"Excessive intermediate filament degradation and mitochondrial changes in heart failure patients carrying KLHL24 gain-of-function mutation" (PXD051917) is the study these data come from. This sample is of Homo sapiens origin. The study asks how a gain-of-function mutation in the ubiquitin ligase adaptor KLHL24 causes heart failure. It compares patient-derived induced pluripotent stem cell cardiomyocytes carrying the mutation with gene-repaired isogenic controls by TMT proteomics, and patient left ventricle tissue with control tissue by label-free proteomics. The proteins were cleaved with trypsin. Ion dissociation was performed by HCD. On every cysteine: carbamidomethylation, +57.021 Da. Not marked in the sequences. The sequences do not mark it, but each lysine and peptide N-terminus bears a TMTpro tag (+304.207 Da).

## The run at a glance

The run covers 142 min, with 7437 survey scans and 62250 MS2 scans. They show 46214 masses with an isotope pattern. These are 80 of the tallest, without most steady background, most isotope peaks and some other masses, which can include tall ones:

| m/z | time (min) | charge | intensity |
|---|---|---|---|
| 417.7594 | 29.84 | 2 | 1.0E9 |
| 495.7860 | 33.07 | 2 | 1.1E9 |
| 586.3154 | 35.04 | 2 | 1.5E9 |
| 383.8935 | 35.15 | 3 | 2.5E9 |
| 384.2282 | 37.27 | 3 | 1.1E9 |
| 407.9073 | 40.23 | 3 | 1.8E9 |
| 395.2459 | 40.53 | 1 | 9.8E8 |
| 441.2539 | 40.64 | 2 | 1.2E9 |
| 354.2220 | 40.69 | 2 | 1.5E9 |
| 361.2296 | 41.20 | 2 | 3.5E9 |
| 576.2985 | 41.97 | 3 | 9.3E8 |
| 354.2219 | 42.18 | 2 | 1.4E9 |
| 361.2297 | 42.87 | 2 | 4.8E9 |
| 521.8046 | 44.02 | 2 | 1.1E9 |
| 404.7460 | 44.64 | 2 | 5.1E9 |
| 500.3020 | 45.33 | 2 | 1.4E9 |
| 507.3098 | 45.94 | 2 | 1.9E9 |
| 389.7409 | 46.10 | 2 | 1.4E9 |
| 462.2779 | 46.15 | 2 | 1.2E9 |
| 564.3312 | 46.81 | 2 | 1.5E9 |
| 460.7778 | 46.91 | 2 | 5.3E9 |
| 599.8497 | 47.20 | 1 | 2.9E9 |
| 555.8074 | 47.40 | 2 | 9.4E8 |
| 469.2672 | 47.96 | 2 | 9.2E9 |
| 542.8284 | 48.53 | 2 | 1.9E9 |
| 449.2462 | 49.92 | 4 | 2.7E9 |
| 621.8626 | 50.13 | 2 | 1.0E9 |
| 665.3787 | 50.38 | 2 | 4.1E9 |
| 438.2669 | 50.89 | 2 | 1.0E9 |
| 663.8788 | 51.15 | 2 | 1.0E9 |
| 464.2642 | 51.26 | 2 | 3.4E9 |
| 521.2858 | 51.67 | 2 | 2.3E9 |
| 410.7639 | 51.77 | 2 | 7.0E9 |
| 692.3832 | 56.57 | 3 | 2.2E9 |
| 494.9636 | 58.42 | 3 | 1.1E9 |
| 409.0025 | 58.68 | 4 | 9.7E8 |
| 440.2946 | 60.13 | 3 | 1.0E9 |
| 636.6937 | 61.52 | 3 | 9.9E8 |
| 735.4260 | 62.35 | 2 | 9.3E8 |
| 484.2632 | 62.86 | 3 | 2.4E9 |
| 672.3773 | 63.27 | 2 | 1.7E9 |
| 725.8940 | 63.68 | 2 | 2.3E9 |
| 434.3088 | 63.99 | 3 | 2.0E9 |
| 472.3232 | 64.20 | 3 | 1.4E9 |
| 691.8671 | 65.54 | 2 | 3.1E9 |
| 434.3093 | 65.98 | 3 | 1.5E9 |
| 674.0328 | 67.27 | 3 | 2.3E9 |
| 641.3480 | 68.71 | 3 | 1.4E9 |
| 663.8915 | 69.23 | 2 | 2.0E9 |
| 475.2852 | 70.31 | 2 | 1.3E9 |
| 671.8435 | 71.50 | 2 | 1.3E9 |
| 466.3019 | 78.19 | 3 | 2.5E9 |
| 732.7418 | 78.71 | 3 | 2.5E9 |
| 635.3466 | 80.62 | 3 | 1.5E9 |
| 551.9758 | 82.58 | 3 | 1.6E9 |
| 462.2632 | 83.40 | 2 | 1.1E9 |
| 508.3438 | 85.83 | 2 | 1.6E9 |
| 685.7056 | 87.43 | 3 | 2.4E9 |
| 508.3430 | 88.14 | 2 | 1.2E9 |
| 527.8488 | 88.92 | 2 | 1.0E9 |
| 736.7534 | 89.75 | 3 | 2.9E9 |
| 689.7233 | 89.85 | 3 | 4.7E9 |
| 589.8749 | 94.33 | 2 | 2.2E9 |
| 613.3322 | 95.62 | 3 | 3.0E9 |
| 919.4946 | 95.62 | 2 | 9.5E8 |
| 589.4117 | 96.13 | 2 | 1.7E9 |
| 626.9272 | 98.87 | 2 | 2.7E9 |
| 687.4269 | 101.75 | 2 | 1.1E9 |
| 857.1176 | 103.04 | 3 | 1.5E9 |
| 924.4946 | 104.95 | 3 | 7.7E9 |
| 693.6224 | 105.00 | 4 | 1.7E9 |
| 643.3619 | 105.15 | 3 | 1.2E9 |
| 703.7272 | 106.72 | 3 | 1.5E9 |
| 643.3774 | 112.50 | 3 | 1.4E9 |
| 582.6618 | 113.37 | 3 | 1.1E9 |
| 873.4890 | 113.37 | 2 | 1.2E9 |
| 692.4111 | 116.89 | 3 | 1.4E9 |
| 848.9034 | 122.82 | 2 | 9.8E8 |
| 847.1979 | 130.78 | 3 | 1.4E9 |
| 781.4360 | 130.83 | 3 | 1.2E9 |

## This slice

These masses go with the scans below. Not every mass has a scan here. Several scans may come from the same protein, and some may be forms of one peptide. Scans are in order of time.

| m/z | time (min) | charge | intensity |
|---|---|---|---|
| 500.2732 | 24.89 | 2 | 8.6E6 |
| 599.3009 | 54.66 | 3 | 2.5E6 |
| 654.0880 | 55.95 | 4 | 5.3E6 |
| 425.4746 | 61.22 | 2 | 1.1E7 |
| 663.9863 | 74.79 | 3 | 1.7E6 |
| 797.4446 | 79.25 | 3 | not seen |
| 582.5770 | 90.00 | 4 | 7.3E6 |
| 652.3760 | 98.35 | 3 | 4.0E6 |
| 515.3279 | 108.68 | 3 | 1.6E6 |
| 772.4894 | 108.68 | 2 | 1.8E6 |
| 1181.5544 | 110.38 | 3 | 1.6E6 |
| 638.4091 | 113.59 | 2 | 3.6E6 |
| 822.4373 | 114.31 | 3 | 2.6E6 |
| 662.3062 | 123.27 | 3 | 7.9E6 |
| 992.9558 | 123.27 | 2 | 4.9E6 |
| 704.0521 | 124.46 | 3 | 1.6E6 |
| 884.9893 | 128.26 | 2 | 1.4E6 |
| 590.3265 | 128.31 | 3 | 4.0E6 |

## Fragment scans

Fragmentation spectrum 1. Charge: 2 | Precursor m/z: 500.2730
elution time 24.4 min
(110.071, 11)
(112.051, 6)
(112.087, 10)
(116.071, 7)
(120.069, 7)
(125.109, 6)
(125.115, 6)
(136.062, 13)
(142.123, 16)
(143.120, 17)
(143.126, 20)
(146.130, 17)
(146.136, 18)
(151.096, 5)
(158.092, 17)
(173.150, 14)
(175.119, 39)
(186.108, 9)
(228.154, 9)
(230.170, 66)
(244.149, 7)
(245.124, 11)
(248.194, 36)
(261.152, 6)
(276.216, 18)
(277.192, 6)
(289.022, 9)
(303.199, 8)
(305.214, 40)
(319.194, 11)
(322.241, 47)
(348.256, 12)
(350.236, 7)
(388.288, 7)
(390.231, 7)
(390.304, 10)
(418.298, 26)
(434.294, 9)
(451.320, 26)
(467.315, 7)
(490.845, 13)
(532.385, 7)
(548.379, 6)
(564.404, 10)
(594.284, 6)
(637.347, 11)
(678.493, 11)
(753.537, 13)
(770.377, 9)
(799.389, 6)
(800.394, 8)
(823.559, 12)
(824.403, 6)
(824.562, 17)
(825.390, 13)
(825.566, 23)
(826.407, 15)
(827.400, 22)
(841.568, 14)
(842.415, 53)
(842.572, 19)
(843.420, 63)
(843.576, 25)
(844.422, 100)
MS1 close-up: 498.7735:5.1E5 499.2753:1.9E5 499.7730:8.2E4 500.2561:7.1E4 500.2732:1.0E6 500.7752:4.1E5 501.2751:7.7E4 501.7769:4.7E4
Interpretation: TSSGTSR (0.90)
Source protein: Protein FAM98B (FAM98B, Q52LJ0)
Ion assignments:
* 112.087 = imm(R-17)
* 158.092 = y1-17
* 175.119 = y1
* 245.124 = y2-17
* 305.214 = whole tag
* 594.284 = y6
* 637.347 = b4

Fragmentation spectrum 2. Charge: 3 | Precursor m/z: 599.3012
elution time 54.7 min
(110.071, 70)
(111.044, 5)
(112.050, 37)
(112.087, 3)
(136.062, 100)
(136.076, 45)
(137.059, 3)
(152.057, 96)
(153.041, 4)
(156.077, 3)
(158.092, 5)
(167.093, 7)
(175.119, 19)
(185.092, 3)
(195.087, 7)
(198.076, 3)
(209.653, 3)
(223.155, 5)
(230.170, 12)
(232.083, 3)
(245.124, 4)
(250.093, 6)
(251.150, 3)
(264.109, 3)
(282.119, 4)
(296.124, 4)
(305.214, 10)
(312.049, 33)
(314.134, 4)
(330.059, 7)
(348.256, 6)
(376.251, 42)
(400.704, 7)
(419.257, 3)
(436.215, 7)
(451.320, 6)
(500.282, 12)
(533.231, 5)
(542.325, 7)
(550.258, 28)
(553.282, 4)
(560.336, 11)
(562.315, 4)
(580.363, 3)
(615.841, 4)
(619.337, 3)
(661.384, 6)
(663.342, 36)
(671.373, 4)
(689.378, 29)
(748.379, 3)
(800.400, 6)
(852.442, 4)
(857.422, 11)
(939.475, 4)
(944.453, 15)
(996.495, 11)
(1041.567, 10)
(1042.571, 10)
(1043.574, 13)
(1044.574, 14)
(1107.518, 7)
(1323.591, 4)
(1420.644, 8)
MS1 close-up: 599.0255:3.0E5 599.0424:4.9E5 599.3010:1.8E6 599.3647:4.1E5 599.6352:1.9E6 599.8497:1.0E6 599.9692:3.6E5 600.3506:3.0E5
Interpretation: APSEYSGHLNSSSR (0.99)
Source protein: Isoform 4 of Leucine-rich repeat flightless-interacting protein 1 (LRRFIP1, Q32MZ4-4)
Ion assignments:
* 110.071 = imm(H)
* 112.087 = imm(R-17)
* 136.076 = imm(Y)
* 158.092 = y1-17
* 167.093 = internal-GH-28
* 175.119 = y1
* 185.092 = internal-PS
* 195.087 = internal-GH
* 223.155 = internal-HL-28
* 245.124 = y2-17
* 251.150 = internal-HL
* 264.109 = internal-SGH-18
* 282.119 = internal-SGH
* 296.124 = internal-PSE-18
* 305.214 = whole tag
* 314.134 = internal-PSE
* 348.256 = a1
* 376.251 = b1
* 400.704 = y7^2+
* 436.215 = y4
* 533.231 = y5-17
* 542.325 = b3-18
* 550.258 = y5
* 560.336 = b3
* 661.384 = a4
* 663.342 = y6
* 671.373 = b4-18
* 689.378 = b4
* 800.400 = y7
* 852.442 = b5
* 857.422 = y8
* 939.475 = b6
* 944.453 = y9
* 996.495 = b7
* 1107.518 = y10
* 1323.591 = y12
* 1420.644 = y13

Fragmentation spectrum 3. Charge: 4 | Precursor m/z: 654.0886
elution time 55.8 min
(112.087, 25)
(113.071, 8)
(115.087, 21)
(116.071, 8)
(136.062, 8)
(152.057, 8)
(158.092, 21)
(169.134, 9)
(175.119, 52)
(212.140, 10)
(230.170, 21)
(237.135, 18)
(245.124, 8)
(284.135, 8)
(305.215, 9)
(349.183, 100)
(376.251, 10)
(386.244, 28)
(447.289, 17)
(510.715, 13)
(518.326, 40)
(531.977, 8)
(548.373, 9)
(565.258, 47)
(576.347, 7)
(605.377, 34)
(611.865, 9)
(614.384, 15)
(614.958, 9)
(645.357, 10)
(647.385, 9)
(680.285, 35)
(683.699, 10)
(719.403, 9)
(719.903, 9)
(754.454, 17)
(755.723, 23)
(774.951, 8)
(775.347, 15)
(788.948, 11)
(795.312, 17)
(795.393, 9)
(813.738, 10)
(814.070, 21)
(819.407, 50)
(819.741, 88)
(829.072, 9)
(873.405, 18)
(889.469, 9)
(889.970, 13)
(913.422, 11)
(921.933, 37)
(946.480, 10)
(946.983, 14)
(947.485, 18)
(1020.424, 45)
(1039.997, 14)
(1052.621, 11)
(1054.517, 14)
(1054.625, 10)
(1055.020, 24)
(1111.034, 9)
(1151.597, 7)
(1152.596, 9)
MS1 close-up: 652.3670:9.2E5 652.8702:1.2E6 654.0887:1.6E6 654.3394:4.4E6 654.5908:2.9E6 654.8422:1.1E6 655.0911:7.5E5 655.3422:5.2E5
Interpretation: AAAPRPPVSAASGRPQDDTDSSR (0.99)
Source protein: WAS/WASL-interacting protein family member 2 (WIPF2, Q8TF74)
Ion assignments:
* 112.087 = imm(R-17)
* 158.092 = y1-17
* 175.119 = y1
* 245.124 = y2-17
* 305.215 = whole tag
* 349.183 = y3
* 376.251 = b1
* 386.244 = b5^2+
* 447.289 = b2
* 510.715 = y9^2+
* 518.326 = b3
* 531.977 = b14^3+
* 565.258 = y5
* 576.347 = b9^2+
* 611.865 = b10^2+
* 614.958 = y18^3+
* 645.357 = b17^3+
* 647.385 = b11^2+
* 680.285 = y6
* 683.699 = b18^3+
* 754.454 = b5-17
* 755.723 = b20^3+
* 775.347 = y15^2+
* 788.948 = b14-17^2+
* 795.312 = y7
* 813.738 = b22^3+
* 814.070 = b22^3+ isotope
* 873.405 = y17^2+
* 913.422 = y18-17^2+
* 921.933 = y18^2+
* 1020.424 = y9
* 1039.997 = y20-17^2+
* 1111.034 = y22-17^2+

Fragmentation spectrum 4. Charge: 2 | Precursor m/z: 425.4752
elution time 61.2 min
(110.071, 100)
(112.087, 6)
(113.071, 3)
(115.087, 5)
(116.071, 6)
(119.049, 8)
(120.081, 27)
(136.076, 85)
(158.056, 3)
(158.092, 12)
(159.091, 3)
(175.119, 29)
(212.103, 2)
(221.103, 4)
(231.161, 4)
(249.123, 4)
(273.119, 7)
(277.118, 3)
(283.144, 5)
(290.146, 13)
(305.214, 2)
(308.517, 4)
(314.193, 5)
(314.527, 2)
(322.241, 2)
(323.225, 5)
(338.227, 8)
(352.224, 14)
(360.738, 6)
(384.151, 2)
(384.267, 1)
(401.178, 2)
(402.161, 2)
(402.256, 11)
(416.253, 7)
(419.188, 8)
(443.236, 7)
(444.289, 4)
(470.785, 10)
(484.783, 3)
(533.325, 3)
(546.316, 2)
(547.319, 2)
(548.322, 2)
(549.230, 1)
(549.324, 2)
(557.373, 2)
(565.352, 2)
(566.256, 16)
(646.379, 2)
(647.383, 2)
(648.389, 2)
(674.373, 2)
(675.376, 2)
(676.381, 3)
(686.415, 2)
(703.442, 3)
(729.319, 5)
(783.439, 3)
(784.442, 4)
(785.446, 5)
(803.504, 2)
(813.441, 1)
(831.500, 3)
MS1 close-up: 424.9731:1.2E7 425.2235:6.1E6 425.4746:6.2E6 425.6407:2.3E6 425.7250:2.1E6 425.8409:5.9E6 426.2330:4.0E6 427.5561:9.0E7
Interpretation: unassigned
Several fragments fit a peptide of similar m/z: RIEQHYFEDR/4 at m/z 424.97, with y1 175.119, y2 290.146, y3 419.188, y4 566.256, b3 703.442, y5 729.319, b4 831.500

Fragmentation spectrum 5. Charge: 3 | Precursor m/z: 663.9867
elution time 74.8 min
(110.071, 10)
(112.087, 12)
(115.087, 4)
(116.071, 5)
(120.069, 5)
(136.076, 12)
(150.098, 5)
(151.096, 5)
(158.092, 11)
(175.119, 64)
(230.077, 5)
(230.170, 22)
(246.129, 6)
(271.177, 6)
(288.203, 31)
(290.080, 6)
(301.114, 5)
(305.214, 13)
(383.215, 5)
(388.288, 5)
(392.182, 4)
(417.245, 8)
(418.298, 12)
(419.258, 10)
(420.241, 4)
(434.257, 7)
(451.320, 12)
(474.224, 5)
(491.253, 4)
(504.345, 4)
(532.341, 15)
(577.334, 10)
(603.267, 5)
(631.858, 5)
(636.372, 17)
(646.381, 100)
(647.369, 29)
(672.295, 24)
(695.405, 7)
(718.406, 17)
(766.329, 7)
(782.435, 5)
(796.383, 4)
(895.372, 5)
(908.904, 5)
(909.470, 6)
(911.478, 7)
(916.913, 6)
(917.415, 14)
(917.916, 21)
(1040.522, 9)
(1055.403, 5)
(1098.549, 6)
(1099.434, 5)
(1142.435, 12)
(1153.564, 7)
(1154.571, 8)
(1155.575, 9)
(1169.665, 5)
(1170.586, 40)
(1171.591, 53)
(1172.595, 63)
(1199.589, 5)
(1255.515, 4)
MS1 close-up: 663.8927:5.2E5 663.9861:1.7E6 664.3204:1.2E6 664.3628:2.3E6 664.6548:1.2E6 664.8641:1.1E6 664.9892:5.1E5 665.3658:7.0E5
Interpretation: INDALSCEYECRR (0.99)
Source protein: Protein FAM98B (FAM98B, Q52LJ0)
Ion assignments:
* 112.087 = imm(R-17)
* 136.076 = imm(Y)
* 158.092 = y1-17
* 175.119 = y1
* 246.129 = y3^2+
* 301.114 = internal-NDA
* 305.214 = whole tag
* 392.182 = y5^2+
* 418.298 = b1
* 474.224 = y3-17
* 491.253 = y3
* 504.345 = a2
* 532.341 = b2
* 603.267 = y4-17
* 647.369 = b3
* 672.295 = y10^2+
* 718.406 = b4
* 766.329 = y5-17
* 895.372 = y6-17
* 1055.403 = y7-17
* 1142.435 = y8-17
* 1255.515 = y9-17
Likely interfering peptide: NIYSEELR/2 at m/z 664.36, with y2 288.203, y3 417.245, b3 695.405, b4 782.435, y6 796.383, y7 909.470, b5 911.478, b6 1040.522

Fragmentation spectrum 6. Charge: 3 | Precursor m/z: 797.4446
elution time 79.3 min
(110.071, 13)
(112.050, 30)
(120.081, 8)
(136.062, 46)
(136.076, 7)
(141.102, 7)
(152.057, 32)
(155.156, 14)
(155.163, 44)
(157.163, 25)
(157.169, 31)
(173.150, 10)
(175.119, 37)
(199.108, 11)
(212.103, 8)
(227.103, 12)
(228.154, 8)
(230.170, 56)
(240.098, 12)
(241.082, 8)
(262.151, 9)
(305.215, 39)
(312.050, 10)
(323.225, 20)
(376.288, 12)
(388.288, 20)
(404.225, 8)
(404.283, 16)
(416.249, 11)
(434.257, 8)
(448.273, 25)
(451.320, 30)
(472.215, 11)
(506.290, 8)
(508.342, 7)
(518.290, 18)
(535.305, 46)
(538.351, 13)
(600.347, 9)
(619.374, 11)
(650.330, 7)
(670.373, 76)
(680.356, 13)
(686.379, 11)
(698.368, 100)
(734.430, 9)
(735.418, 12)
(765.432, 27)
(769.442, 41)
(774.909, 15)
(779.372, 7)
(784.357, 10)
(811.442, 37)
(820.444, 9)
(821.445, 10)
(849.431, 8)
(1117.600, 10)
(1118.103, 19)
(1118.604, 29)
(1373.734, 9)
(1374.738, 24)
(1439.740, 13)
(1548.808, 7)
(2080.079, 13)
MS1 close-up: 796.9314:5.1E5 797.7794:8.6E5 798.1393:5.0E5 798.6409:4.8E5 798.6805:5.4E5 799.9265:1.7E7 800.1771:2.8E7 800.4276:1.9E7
Interpretation: VLEEEENKPNPVTQR (0.90)
Source protein: 3-hydroxy-3-methylglutaryl-coenzyme A reductase (HMGCR, P04035)
Ion assignments:
* 175.119 = y1
* 305.215 = whole tag
* 376.288 = a1
* 404.225 = y3
* 404.283 = b1
* 600.347 = y5
* 811.442 = y7

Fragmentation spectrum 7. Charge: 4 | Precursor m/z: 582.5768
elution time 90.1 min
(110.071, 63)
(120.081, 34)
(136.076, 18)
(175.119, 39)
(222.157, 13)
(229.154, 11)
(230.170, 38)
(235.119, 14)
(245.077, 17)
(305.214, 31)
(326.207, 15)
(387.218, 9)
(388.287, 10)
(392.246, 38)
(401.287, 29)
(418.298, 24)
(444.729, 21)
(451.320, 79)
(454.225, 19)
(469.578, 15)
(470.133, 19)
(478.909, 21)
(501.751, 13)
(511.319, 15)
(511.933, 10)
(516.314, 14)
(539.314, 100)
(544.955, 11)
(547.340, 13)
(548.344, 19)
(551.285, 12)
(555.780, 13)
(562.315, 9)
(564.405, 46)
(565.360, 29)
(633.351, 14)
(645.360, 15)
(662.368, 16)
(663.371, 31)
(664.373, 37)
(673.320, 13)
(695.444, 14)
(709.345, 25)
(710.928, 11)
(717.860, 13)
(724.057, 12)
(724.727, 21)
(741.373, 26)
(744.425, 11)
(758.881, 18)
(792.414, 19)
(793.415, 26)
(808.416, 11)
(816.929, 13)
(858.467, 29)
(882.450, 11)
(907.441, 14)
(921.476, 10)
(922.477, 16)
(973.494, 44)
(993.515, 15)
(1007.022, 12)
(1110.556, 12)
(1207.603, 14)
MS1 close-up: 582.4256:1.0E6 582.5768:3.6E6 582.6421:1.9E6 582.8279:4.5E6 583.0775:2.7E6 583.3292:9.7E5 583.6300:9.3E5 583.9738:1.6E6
Interpretation: SERDDLREEVVMLK (0.95)
Source protein: Isoform 4 of Leucine-rich repeat flightless-interacting protein 1 (LRRFIP1, Q32MZ4-4)
Ion assignments:
* 305.214 = whole tag
* 392.246 = b1
* 451.320 = y1
* 454.225 = b5^2+
* 478.909 = b9^3+
* 511.933 = b10^3+
* 544.955 = b11^3+
* 564.405 = y2
* 695.444 = y3
* 709.345 = b9-17^2+
* 710.928 = y9^2+
* 717.860 = b9^2+
* 758.881 = b10-17^2+
* 792.414 = b4
* 808.416 = b11-17^2+
* 816.929 = b11^2+
* 882.450 = b12^2+
* 907.441 = b5

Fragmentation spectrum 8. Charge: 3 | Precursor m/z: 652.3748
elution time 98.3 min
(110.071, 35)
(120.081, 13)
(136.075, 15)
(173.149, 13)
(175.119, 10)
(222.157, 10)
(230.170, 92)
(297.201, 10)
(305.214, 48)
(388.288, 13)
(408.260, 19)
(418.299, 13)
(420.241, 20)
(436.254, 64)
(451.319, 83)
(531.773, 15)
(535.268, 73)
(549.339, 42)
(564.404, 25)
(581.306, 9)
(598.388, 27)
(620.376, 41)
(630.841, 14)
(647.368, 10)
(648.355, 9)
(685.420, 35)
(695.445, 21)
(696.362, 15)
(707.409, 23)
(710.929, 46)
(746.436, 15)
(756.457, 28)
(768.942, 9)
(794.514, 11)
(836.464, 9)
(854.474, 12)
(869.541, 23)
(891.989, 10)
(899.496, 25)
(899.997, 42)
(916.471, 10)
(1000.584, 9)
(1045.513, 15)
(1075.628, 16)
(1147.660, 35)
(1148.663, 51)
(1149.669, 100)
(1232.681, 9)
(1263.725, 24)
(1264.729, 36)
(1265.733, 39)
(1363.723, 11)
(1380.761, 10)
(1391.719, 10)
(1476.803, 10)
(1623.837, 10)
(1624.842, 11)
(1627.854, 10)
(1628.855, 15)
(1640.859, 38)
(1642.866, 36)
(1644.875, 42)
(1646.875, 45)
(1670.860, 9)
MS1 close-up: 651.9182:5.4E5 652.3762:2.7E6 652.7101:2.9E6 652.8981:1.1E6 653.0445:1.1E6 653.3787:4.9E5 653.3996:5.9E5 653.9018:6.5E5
Relative to scan 7, the neutral mass is about 372.18 Da lighter. The peaks in common include that scan's y1, y2, y3 and y9^2+. Shifted by that mass, divided by the ion's charge: that scan's b4 to 420.241 (b1 here), b5 to 535.268 (b2 here), b9^2+ to 531.773 (b6^2+ here), b11^2+ to 630.841 (b8^2+ here), b12^2+ to 696.362 (b9^2+ here).
Interpretation: DDLREEVVMLK (0.99)
Source protein: Isoform 4 of Leucine-rich repeat flightless-interacting protein 1 (LRRFIP1, Q32MZ4-4)
Ion assignments:
* 305.214 = whole tag
* 420.241 = b1
* 451.319 = y1
* 531.773 = b6^2+
* 535.268 = b2
* 564.404 = y2
* 581.306 = b7^2+
* 630.841 = b8^2+
* 648.355 = b3
* 695.445 = y3
* 696.362 = b9^2+
* 710.929 = y9^2+
* 794.514 = y4
* 916.471 = b5-17
* 1045.513 = b6-17
* 1363.723 = a9
* 1391.719 = b9

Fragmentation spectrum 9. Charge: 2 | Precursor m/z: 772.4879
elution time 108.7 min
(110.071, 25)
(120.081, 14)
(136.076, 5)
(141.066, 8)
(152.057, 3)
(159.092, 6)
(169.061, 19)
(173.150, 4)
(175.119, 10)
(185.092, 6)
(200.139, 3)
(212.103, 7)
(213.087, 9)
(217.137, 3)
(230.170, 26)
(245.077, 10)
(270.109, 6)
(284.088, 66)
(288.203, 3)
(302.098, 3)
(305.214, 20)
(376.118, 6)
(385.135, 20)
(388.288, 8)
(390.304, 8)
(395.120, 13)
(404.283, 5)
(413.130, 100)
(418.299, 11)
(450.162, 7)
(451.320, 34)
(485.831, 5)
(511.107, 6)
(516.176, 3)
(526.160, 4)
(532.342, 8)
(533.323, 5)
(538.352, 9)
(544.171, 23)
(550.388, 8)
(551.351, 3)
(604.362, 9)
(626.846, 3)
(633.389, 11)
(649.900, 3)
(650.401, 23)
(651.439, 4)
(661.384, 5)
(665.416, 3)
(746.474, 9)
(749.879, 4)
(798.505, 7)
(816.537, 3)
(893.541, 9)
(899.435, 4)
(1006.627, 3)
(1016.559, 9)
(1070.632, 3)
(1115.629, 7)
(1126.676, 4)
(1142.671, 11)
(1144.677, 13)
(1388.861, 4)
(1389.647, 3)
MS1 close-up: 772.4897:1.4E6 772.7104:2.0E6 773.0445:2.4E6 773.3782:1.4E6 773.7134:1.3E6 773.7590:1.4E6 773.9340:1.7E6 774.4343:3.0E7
Interpretation: INTIFISK (0.98)
Source protein: General transcription and DNA repair factor IIH helicase/translocase subunit XPB (ERCC3, P19447)
Ion assignments:
* 120.081 = imm(F)
* 305.214 = whole tag
* 390.304 = a1
* 418.299 = b1
* 451.320 = y1
* 532.342 = b2
* 538.352 = y2
* 633.389 = b3
* 651.439 = y3
* 746.474 = b4
* 798.505 = y4
* 893.541 = b5
* 1006.627 = b6
* 1126.676 = y7
Likely interfering peptide: VEAPSLDVHMDSPDINIEGPDVK/4 at m/z 772.16, with b2 533.323, y2 550.388, b3 604.362, y3 665.416, b7 1016.559, b8 1115.629

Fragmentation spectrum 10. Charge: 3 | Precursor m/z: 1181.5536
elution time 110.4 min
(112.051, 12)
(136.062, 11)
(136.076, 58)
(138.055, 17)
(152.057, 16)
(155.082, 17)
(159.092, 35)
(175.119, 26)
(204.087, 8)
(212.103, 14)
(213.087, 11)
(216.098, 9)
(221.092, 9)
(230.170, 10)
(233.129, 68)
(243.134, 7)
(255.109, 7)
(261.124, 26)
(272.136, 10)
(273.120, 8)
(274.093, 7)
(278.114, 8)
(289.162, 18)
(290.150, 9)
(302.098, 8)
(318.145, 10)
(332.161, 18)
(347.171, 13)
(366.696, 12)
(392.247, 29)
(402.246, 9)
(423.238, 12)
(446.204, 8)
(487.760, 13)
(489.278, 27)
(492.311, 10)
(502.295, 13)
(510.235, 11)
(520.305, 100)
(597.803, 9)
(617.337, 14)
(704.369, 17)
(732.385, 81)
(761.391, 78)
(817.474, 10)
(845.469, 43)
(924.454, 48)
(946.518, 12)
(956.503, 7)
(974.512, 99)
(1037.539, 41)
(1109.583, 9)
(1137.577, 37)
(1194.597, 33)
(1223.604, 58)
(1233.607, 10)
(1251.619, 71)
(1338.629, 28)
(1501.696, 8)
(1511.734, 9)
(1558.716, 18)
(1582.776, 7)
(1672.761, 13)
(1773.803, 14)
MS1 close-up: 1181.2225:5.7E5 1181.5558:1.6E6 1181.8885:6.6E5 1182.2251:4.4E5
Interpretation: SQPDLEYGGPYAWTNGYDGELYGSQSLNR at M+1 (0.99)
Source protein: Isoform 4 of Leucine-rich repeat flightless-interacting protein 1 (LRRFIP1, Q32MZ4-4)
Ion assignments:
* 136.076 = imm(Y)
* 155.082 = internal-GP
* 159.092 = imm(W)
* 175.119 = y1
* 212.103 = internal-GGP
* 213.087 = internal-PD
* 216.098 = internal-TN
* 221.092 = internal-YG
* 233.129 = internal-PY-28
* 243.134 = internal-LE
* 255.109 = internal-TNG-18
* 261.124 = internal-PY
* 272.136 = y2-17
* 273.120 = internal-TNG
* 278.114 = internal-YGG
* 289.162 = y2
* 302.098 = internal-DGE
* 318.145 = internal-GPY
* 332.161 = internal-PYA
* 392.247 = b1
* 402.246 = y3
* 489.278 = y4
* 492.311 = a2
* 502.295 = b2-18
* 520.305 = b2
* 617.337 = y5
* 704.369 = y6
* 732.385 = b4
* 761.391 = y7
* 817.474 = a5
* 845.469 = b5
* 924.454 = y8
* 946.518 = a6
* 956.503 = b6-18
* 974.512 = b6
* 1037.539 = y9
* 1109.583 = a7
* 1137.577 = b7
* 1194.597 = b8
* 1223.604 = y11
* 1233.607 = b9-18
* 1251.619 = b9
* 1338.629 = y12
* 1501.696 = y13
* 1511.734 = b11
* 1558.716 = y14
* 1582.776 = b12
* 1672.761 = y15
* 1773.803 = y16

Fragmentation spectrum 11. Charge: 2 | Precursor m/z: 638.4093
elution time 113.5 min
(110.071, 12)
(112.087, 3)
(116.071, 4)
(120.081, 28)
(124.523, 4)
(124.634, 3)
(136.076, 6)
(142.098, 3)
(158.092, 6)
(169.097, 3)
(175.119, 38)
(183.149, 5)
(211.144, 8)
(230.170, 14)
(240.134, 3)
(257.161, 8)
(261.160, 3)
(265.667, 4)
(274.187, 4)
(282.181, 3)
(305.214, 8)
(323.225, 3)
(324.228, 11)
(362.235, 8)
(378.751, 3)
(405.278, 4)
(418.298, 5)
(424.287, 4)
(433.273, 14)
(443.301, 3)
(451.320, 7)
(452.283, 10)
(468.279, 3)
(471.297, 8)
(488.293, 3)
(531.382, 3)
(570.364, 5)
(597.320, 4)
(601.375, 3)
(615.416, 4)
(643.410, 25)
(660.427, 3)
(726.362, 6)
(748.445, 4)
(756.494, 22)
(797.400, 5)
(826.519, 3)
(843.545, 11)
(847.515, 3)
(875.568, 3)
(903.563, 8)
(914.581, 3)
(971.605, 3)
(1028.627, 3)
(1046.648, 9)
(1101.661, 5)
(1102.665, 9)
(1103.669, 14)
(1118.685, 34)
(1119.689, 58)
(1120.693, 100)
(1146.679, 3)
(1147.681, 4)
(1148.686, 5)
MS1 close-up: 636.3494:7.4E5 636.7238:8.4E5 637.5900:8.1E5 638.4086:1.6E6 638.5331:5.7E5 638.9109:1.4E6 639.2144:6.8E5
Interpretation: GAPLLFVVR (0.99)
Source protein: SID1 transmembrane family member 2 (SIDT2, Q8NBJ9)
Ion assignments:
* 112.087 = imm(R-17)
* 120.081 = imm(F)
* 158.092 = y1-17
* 175.119 = y1
* 257.161 = y2-17
* 274.187 = y2
* 282.181 = internal-APL
* 305.214 = whole tag
* 324.228 = internal-PLL
* 362.235 = b1
* 405.278 = a2
* 433.273 = b2
* 471.297 = internal-PLLF
* 570.364 = internal-PLLFV
* 615.416 = a4
* 643.410 = b4
* 756.494 = b5
* 826.519 = y7-17
* 843.545 = y7
* 875.568 = a6
* 903.563 = b6
* 914.581 = y8

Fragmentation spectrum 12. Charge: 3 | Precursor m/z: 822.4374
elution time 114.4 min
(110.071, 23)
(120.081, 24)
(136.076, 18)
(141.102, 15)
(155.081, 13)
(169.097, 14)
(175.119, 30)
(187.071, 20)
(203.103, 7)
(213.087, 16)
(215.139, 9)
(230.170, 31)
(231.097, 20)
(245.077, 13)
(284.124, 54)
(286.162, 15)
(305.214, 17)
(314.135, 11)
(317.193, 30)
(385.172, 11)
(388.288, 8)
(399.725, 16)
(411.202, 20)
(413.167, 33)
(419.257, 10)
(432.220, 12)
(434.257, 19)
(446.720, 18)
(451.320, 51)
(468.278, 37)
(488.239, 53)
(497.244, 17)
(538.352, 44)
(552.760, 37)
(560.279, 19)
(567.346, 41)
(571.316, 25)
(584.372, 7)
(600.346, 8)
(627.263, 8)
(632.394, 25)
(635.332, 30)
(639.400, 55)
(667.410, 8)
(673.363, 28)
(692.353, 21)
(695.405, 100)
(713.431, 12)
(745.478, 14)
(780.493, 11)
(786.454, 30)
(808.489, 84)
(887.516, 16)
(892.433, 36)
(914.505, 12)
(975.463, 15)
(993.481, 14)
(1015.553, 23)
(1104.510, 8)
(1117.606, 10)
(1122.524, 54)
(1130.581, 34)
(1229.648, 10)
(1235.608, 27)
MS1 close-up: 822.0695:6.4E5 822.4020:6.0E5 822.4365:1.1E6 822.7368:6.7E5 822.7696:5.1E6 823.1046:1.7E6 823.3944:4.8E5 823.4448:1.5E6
Interpretation: NSEGEATELITETFTSK (0.99)
Source protein: General transcription and DNA repair factor IIH helicase/translocase subunit XPB (ERCC3, P19447)
Ion assignments:
* 120.081 = imm(F)
* 305.214 = whole tag
* 419.257 = b1
* 451.320 = y1
* 538.352 = y2
* 635.332 = b3
* 639.400 = y3
* 692.353 = b4
* 887.516 = y5
* 892.433 = b6
* 975.463 = b7-18
* 993.481 = b7
* 1104.510 = b8-18
* 1117.606 = y7
* 1122.524 = b8
* 1235.608 = b9

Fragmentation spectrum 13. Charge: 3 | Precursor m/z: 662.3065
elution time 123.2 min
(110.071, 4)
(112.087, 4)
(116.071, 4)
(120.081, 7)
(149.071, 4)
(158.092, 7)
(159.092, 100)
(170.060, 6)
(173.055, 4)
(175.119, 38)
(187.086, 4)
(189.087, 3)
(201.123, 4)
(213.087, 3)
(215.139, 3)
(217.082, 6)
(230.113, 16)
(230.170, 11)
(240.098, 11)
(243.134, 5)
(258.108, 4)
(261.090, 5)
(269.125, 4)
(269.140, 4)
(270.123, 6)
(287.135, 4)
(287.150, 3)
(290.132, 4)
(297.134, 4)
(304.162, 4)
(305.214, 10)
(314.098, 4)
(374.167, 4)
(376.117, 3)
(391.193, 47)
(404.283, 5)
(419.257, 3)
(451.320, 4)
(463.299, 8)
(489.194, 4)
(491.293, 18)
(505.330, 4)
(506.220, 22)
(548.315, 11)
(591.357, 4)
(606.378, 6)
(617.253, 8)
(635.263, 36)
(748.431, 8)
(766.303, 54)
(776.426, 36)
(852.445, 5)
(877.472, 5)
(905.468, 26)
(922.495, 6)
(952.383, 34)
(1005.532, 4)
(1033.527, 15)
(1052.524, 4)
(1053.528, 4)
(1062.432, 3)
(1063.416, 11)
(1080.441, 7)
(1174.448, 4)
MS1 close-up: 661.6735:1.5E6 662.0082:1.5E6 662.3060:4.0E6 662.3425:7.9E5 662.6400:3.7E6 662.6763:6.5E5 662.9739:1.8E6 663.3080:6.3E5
Interpretation: WGDIEQWMEDSER (0.99)
Source protein: Isoform 4 of Leucine-rich repeat flightless-interacting protein 1 (LRRFIP1, Q32MZ4-4)
Ion assignments:
* 112.087 = imm(R-17)
* 158.092 = y1-17
* 159.092 = imm(W)
* 173.055 = internal-GD
* 175.119 = y1
* 189.087 = internal-SE-28
* 215.139 = internal-IE-28
* 217.082 = internal-SE
* 230.113 = internal-EQ-28
* 240.098 = internal-EQ-18
* 243.134 = internal-IE
* 258.108 = internal-EQ
* 261.090 = internal-ME
* 287.135 = y2-17
* 304.162 = y2
* 305.214 = whole tag
* 374.167 = y3-17
* 376.117 = internal-MED
* 391.193 = y3
* 463.299 = a1
* 489.194 = y4-17
* 491.293 = b1
* 506.220 = y4
* 548.315 = b2
* 617.253 = y5-18
* 635.263 = y5
* 748.431 = a4
* 766.303 = y6
* 776.426 = b4
* 877.472 = a5
* 905.468 = b5
* 952.383 = y7
* 1005.532 = a6
* 1033.527 = b6
* 1062.432 = y8-18
* 1063.416 = y8-17
* 1080.441 = y8

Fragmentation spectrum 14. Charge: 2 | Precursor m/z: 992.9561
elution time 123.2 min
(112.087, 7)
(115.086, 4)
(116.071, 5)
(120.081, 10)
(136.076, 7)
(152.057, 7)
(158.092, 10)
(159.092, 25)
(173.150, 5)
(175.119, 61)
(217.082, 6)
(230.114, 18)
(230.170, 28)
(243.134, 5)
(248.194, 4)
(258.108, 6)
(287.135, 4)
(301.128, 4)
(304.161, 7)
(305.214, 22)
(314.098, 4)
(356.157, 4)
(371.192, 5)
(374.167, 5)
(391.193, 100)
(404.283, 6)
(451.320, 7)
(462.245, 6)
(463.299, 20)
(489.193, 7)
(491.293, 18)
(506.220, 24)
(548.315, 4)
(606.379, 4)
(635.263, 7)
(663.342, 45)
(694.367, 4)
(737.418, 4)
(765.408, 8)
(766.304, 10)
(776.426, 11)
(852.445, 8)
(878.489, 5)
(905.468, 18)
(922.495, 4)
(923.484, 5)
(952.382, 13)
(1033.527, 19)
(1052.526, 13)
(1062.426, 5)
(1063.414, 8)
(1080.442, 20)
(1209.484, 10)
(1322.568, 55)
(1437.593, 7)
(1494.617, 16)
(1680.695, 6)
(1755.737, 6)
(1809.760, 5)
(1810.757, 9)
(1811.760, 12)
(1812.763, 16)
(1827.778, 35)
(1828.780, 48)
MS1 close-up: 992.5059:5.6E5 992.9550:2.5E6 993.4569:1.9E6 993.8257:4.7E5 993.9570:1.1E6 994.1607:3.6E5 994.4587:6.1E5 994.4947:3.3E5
Same neutral mass as scan 13, in a different charge state and at about the same time. Recurring here: scan 13's y1, y2, y3, y4, y5, y6, y7 and y8.
Interpretation: WGDIEQWMEDSER (0.99)
Source protein: Isoform 4 of Leucine-rich repeat flightless-interacting protein 1 (LRRFIP1, Q32MZ4-4)
Ion assignments:
* 112.087 = imm(R-17)
* 158.092 = y1-17
* 159.092 = imm(W)
* 175.119 = y1
* 217.082 = internal-SE
* 230.114 = internal-EQ-28
* 243.134 = internal-IE
* 258.108 = internal-EQ
* 287.135 = y2-17
* 304.161 = y2
* 305.214 = whole tag
* 371.192 = internal-IEQ
* 374.167 = y3-17
* 391.193 = y3
* 463.299 = a1
* 489.193 = y4-17
* 491.293 = b1
* 506.220 = y4
* 548.315 = b2
* 635.263 = y5
* 663.342 = b3
* 766.304 = y6
* 776.426 = b4
* 905.468 = b5
* 952.382 = y7
* 1033.527 = b6
* 1062.426 = y8-18
* 1063.414 = y8-17
* 1080.442 = y8
* 1209.484 = y9
* 1322.568 = y10
* 1437.593 = y11
* 1494.617 = y12

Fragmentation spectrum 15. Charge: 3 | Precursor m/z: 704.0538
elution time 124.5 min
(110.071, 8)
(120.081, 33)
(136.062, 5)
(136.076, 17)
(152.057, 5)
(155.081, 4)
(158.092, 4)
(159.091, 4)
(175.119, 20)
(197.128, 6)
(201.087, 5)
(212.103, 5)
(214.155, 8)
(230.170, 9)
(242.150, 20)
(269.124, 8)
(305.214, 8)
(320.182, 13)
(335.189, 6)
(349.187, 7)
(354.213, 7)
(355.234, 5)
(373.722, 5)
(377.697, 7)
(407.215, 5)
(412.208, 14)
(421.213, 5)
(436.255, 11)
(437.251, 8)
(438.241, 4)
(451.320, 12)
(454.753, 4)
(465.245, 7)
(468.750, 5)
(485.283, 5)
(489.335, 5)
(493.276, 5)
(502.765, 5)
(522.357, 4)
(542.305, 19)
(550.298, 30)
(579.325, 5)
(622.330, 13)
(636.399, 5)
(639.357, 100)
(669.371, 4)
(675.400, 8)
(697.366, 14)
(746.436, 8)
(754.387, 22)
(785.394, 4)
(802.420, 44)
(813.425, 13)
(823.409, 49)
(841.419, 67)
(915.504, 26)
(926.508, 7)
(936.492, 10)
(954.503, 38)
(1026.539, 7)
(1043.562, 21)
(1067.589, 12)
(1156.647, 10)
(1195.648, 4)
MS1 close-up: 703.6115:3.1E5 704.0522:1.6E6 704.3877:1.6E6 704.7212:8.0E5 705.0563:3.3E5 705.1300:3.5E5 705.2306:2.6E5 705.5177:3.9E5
Interpretation: MGGFGSIIQLYPGGGPVR (0.99)
Source protein: tRNA (adenine(58)-N(1))-methyltransferase non-catalytic subunit TRM6 (TRMT6, Q9UJA5)
Ion assignments:
* 120.081 = imm(F)
* 136.076 = imm(Y)
* 155.081 = internal-PG
* 158.092 = y1-17
* 175.119 = y1
* 197.128 = internal-PV
* 212.103 = internal-PGG
* 214.155 = internal-IQ-28
* 242.150 = internal-IQ
* 269.124 = internal-PGGG
* 305.214 = whole tag
* 320.182 = y7^2+
* 354.213 = y3-17
* 355.234 = internal-IIQ
* 436.255 = b1
* 465.245 = internal-PGGGPV
* 485.283 = y5
* 493.276 = b2
* 542.305 = y6
* 550.298 = b3
* 622.330 = y7-17
* 639.357 = y7
* 669.371 = a4
* 697.366 = b4
* 754.387 = b5
* 785.394 = y8-17
* 802.420 = y8
* 813.425 = a6
* 823.409 = b6-18
* 841.419 = b6
* 915.504 = y9
* 926.508 = a7
* 936.492 = b7-18
* 954.503 = b7
* 1026.539 = y10-17
* 1043.562 = y10
* 1067.589 = b8
* 1156.647 = y11
* 1195.648 = b9

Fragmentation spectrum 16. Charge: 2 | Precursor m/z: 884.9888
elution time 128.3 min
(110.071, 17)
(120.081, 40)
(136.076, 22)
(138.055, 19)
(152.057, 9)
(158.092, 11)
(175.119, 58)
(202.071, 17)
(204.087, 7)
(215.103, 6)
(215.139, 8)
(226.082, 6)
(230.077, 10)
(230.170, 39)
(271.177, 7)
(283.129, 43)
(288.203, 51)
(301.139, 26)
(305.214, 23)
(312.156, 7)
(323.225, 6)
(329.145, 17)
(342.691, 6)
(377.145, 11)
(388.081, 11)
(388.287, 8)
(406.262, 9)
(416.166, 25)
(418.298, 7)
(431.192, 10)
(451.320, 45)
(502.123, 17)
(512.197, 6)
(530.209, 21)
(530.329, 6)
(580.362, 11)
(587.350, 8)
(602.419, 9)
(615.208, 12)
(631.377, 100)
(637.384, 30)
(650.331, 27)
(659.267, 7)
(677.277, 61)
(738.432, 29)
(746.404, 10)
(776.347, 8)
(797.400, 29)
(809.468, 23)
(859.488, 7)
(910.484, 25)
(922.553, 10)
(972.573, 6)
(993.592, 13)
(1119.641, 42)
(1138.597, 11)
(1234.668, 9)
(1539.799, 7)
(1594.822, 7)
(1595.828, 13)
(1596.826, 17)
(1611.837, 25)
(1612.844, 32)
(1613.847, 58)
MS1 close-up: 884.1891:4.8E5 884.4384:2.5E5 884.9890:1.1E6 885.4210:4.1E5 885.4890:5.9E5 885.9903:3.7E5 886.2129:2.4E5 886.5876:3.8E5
Interpretation: TEDFIIDTLELR (0.99)
Source protein: Exosome complex component 10 (EXOSC10, Q01780)
Ion assignments:
* 120.081 = imm(F)
* 158.092 = y1-17
* 175.119 = y1
* 271.177 = y2-17
* 288.203 = y2
* 305.214 = whole tag
* 406.262 = b1
* 530.329 = y4
* 631.377 = y5
* 650.331 = b3
* 746.404 = y6
* 797.400 = b4
* 859.488 = y7
* 910.484 = b5
* 972.573 = y8
* 1119.641 = y9
* 1138.597 = b7
* 1234.668 = y10

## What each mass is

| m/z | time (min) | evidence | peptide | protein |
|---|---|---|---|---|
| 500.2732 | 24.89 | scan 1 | TSSGTSR | FAM98B |
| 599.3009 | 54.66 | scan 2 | APSEYSGHLNSSSR | LRRFIP1 |
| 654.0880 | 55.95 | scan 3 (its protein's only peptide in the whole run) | AAAPRPPVSAASGRPQDDTDSSR | WIPF2 (rests on one peptide) |
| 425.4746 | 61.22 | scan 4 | unlabelled | - |
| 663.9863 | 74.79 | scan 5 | INDALSCEYECRR | FAM98B |
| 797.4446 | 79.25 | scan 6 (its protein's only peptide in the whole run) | VLEEEENKPNPVTQR | HMGCR (rests on one peptide) |
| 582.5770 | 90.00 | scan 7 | SERDDLREEVVMLK | LRRFIP1 |
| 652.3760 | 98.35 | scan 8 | DDLREEVVMLK | LRRFIP1 |
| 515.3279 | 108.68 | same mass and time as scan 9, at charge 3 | INTIFISK | ERCC3 |
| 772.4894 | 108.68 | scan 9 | INTIFISK | ERCC3 |
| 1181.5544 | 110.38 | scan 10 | SQPDLEYGGPYAWTNGYDGELYGSQSLNR at M+1 | LRRFIP1 |
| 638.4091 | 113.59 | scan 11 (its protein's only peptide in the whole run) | GAPLLFVVR | SIDT2 (rests on one peptide) |
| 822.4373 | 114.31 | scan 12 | NSEGEATELITETFTSK | ERCC3 |
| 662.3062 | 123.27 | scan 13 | WGDIEQWMEDSER | LRRFIP1 |
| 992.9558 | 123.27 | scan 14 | WGDIEQWMEDSER | LRRFIP1 |
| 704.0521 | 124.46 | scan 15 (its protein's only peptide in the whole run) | MGGFGSIIQLYPGGGPVR | TRMT6 (rests on one peptide) |
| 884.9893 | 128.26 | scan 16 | TEDFIIDTLELR | EXOSC10 |
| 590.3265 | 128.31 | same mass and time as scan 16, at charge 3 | TEDFIIDTLELR | EXOSC10 |

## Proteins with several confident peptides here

- Scans 1 and 5: 2 peptides of Protein FAM98B (FAM98B, Q52LJ0). These scans cover residues 210-222 and 284-290 of its 433 residues.
- Scans 2, 7, 8, 10, 13 and 14: 5 peptides of Isoform 4 of Leucine-rich repeat flightless-interacting protein 1 (LRRFIP1, Q32MZ4-4). These scans cover residues 76-88, 116-144, 185-198 and 422-435 of its 640 residues.
- Scans 9 and 12: 2 peptides of General transcription and DNA repair factor IIH helicase/translocase subunit XPB (ERCC3, P19447). These scans cover residues 201-217 and 602-609 of its 782 residues.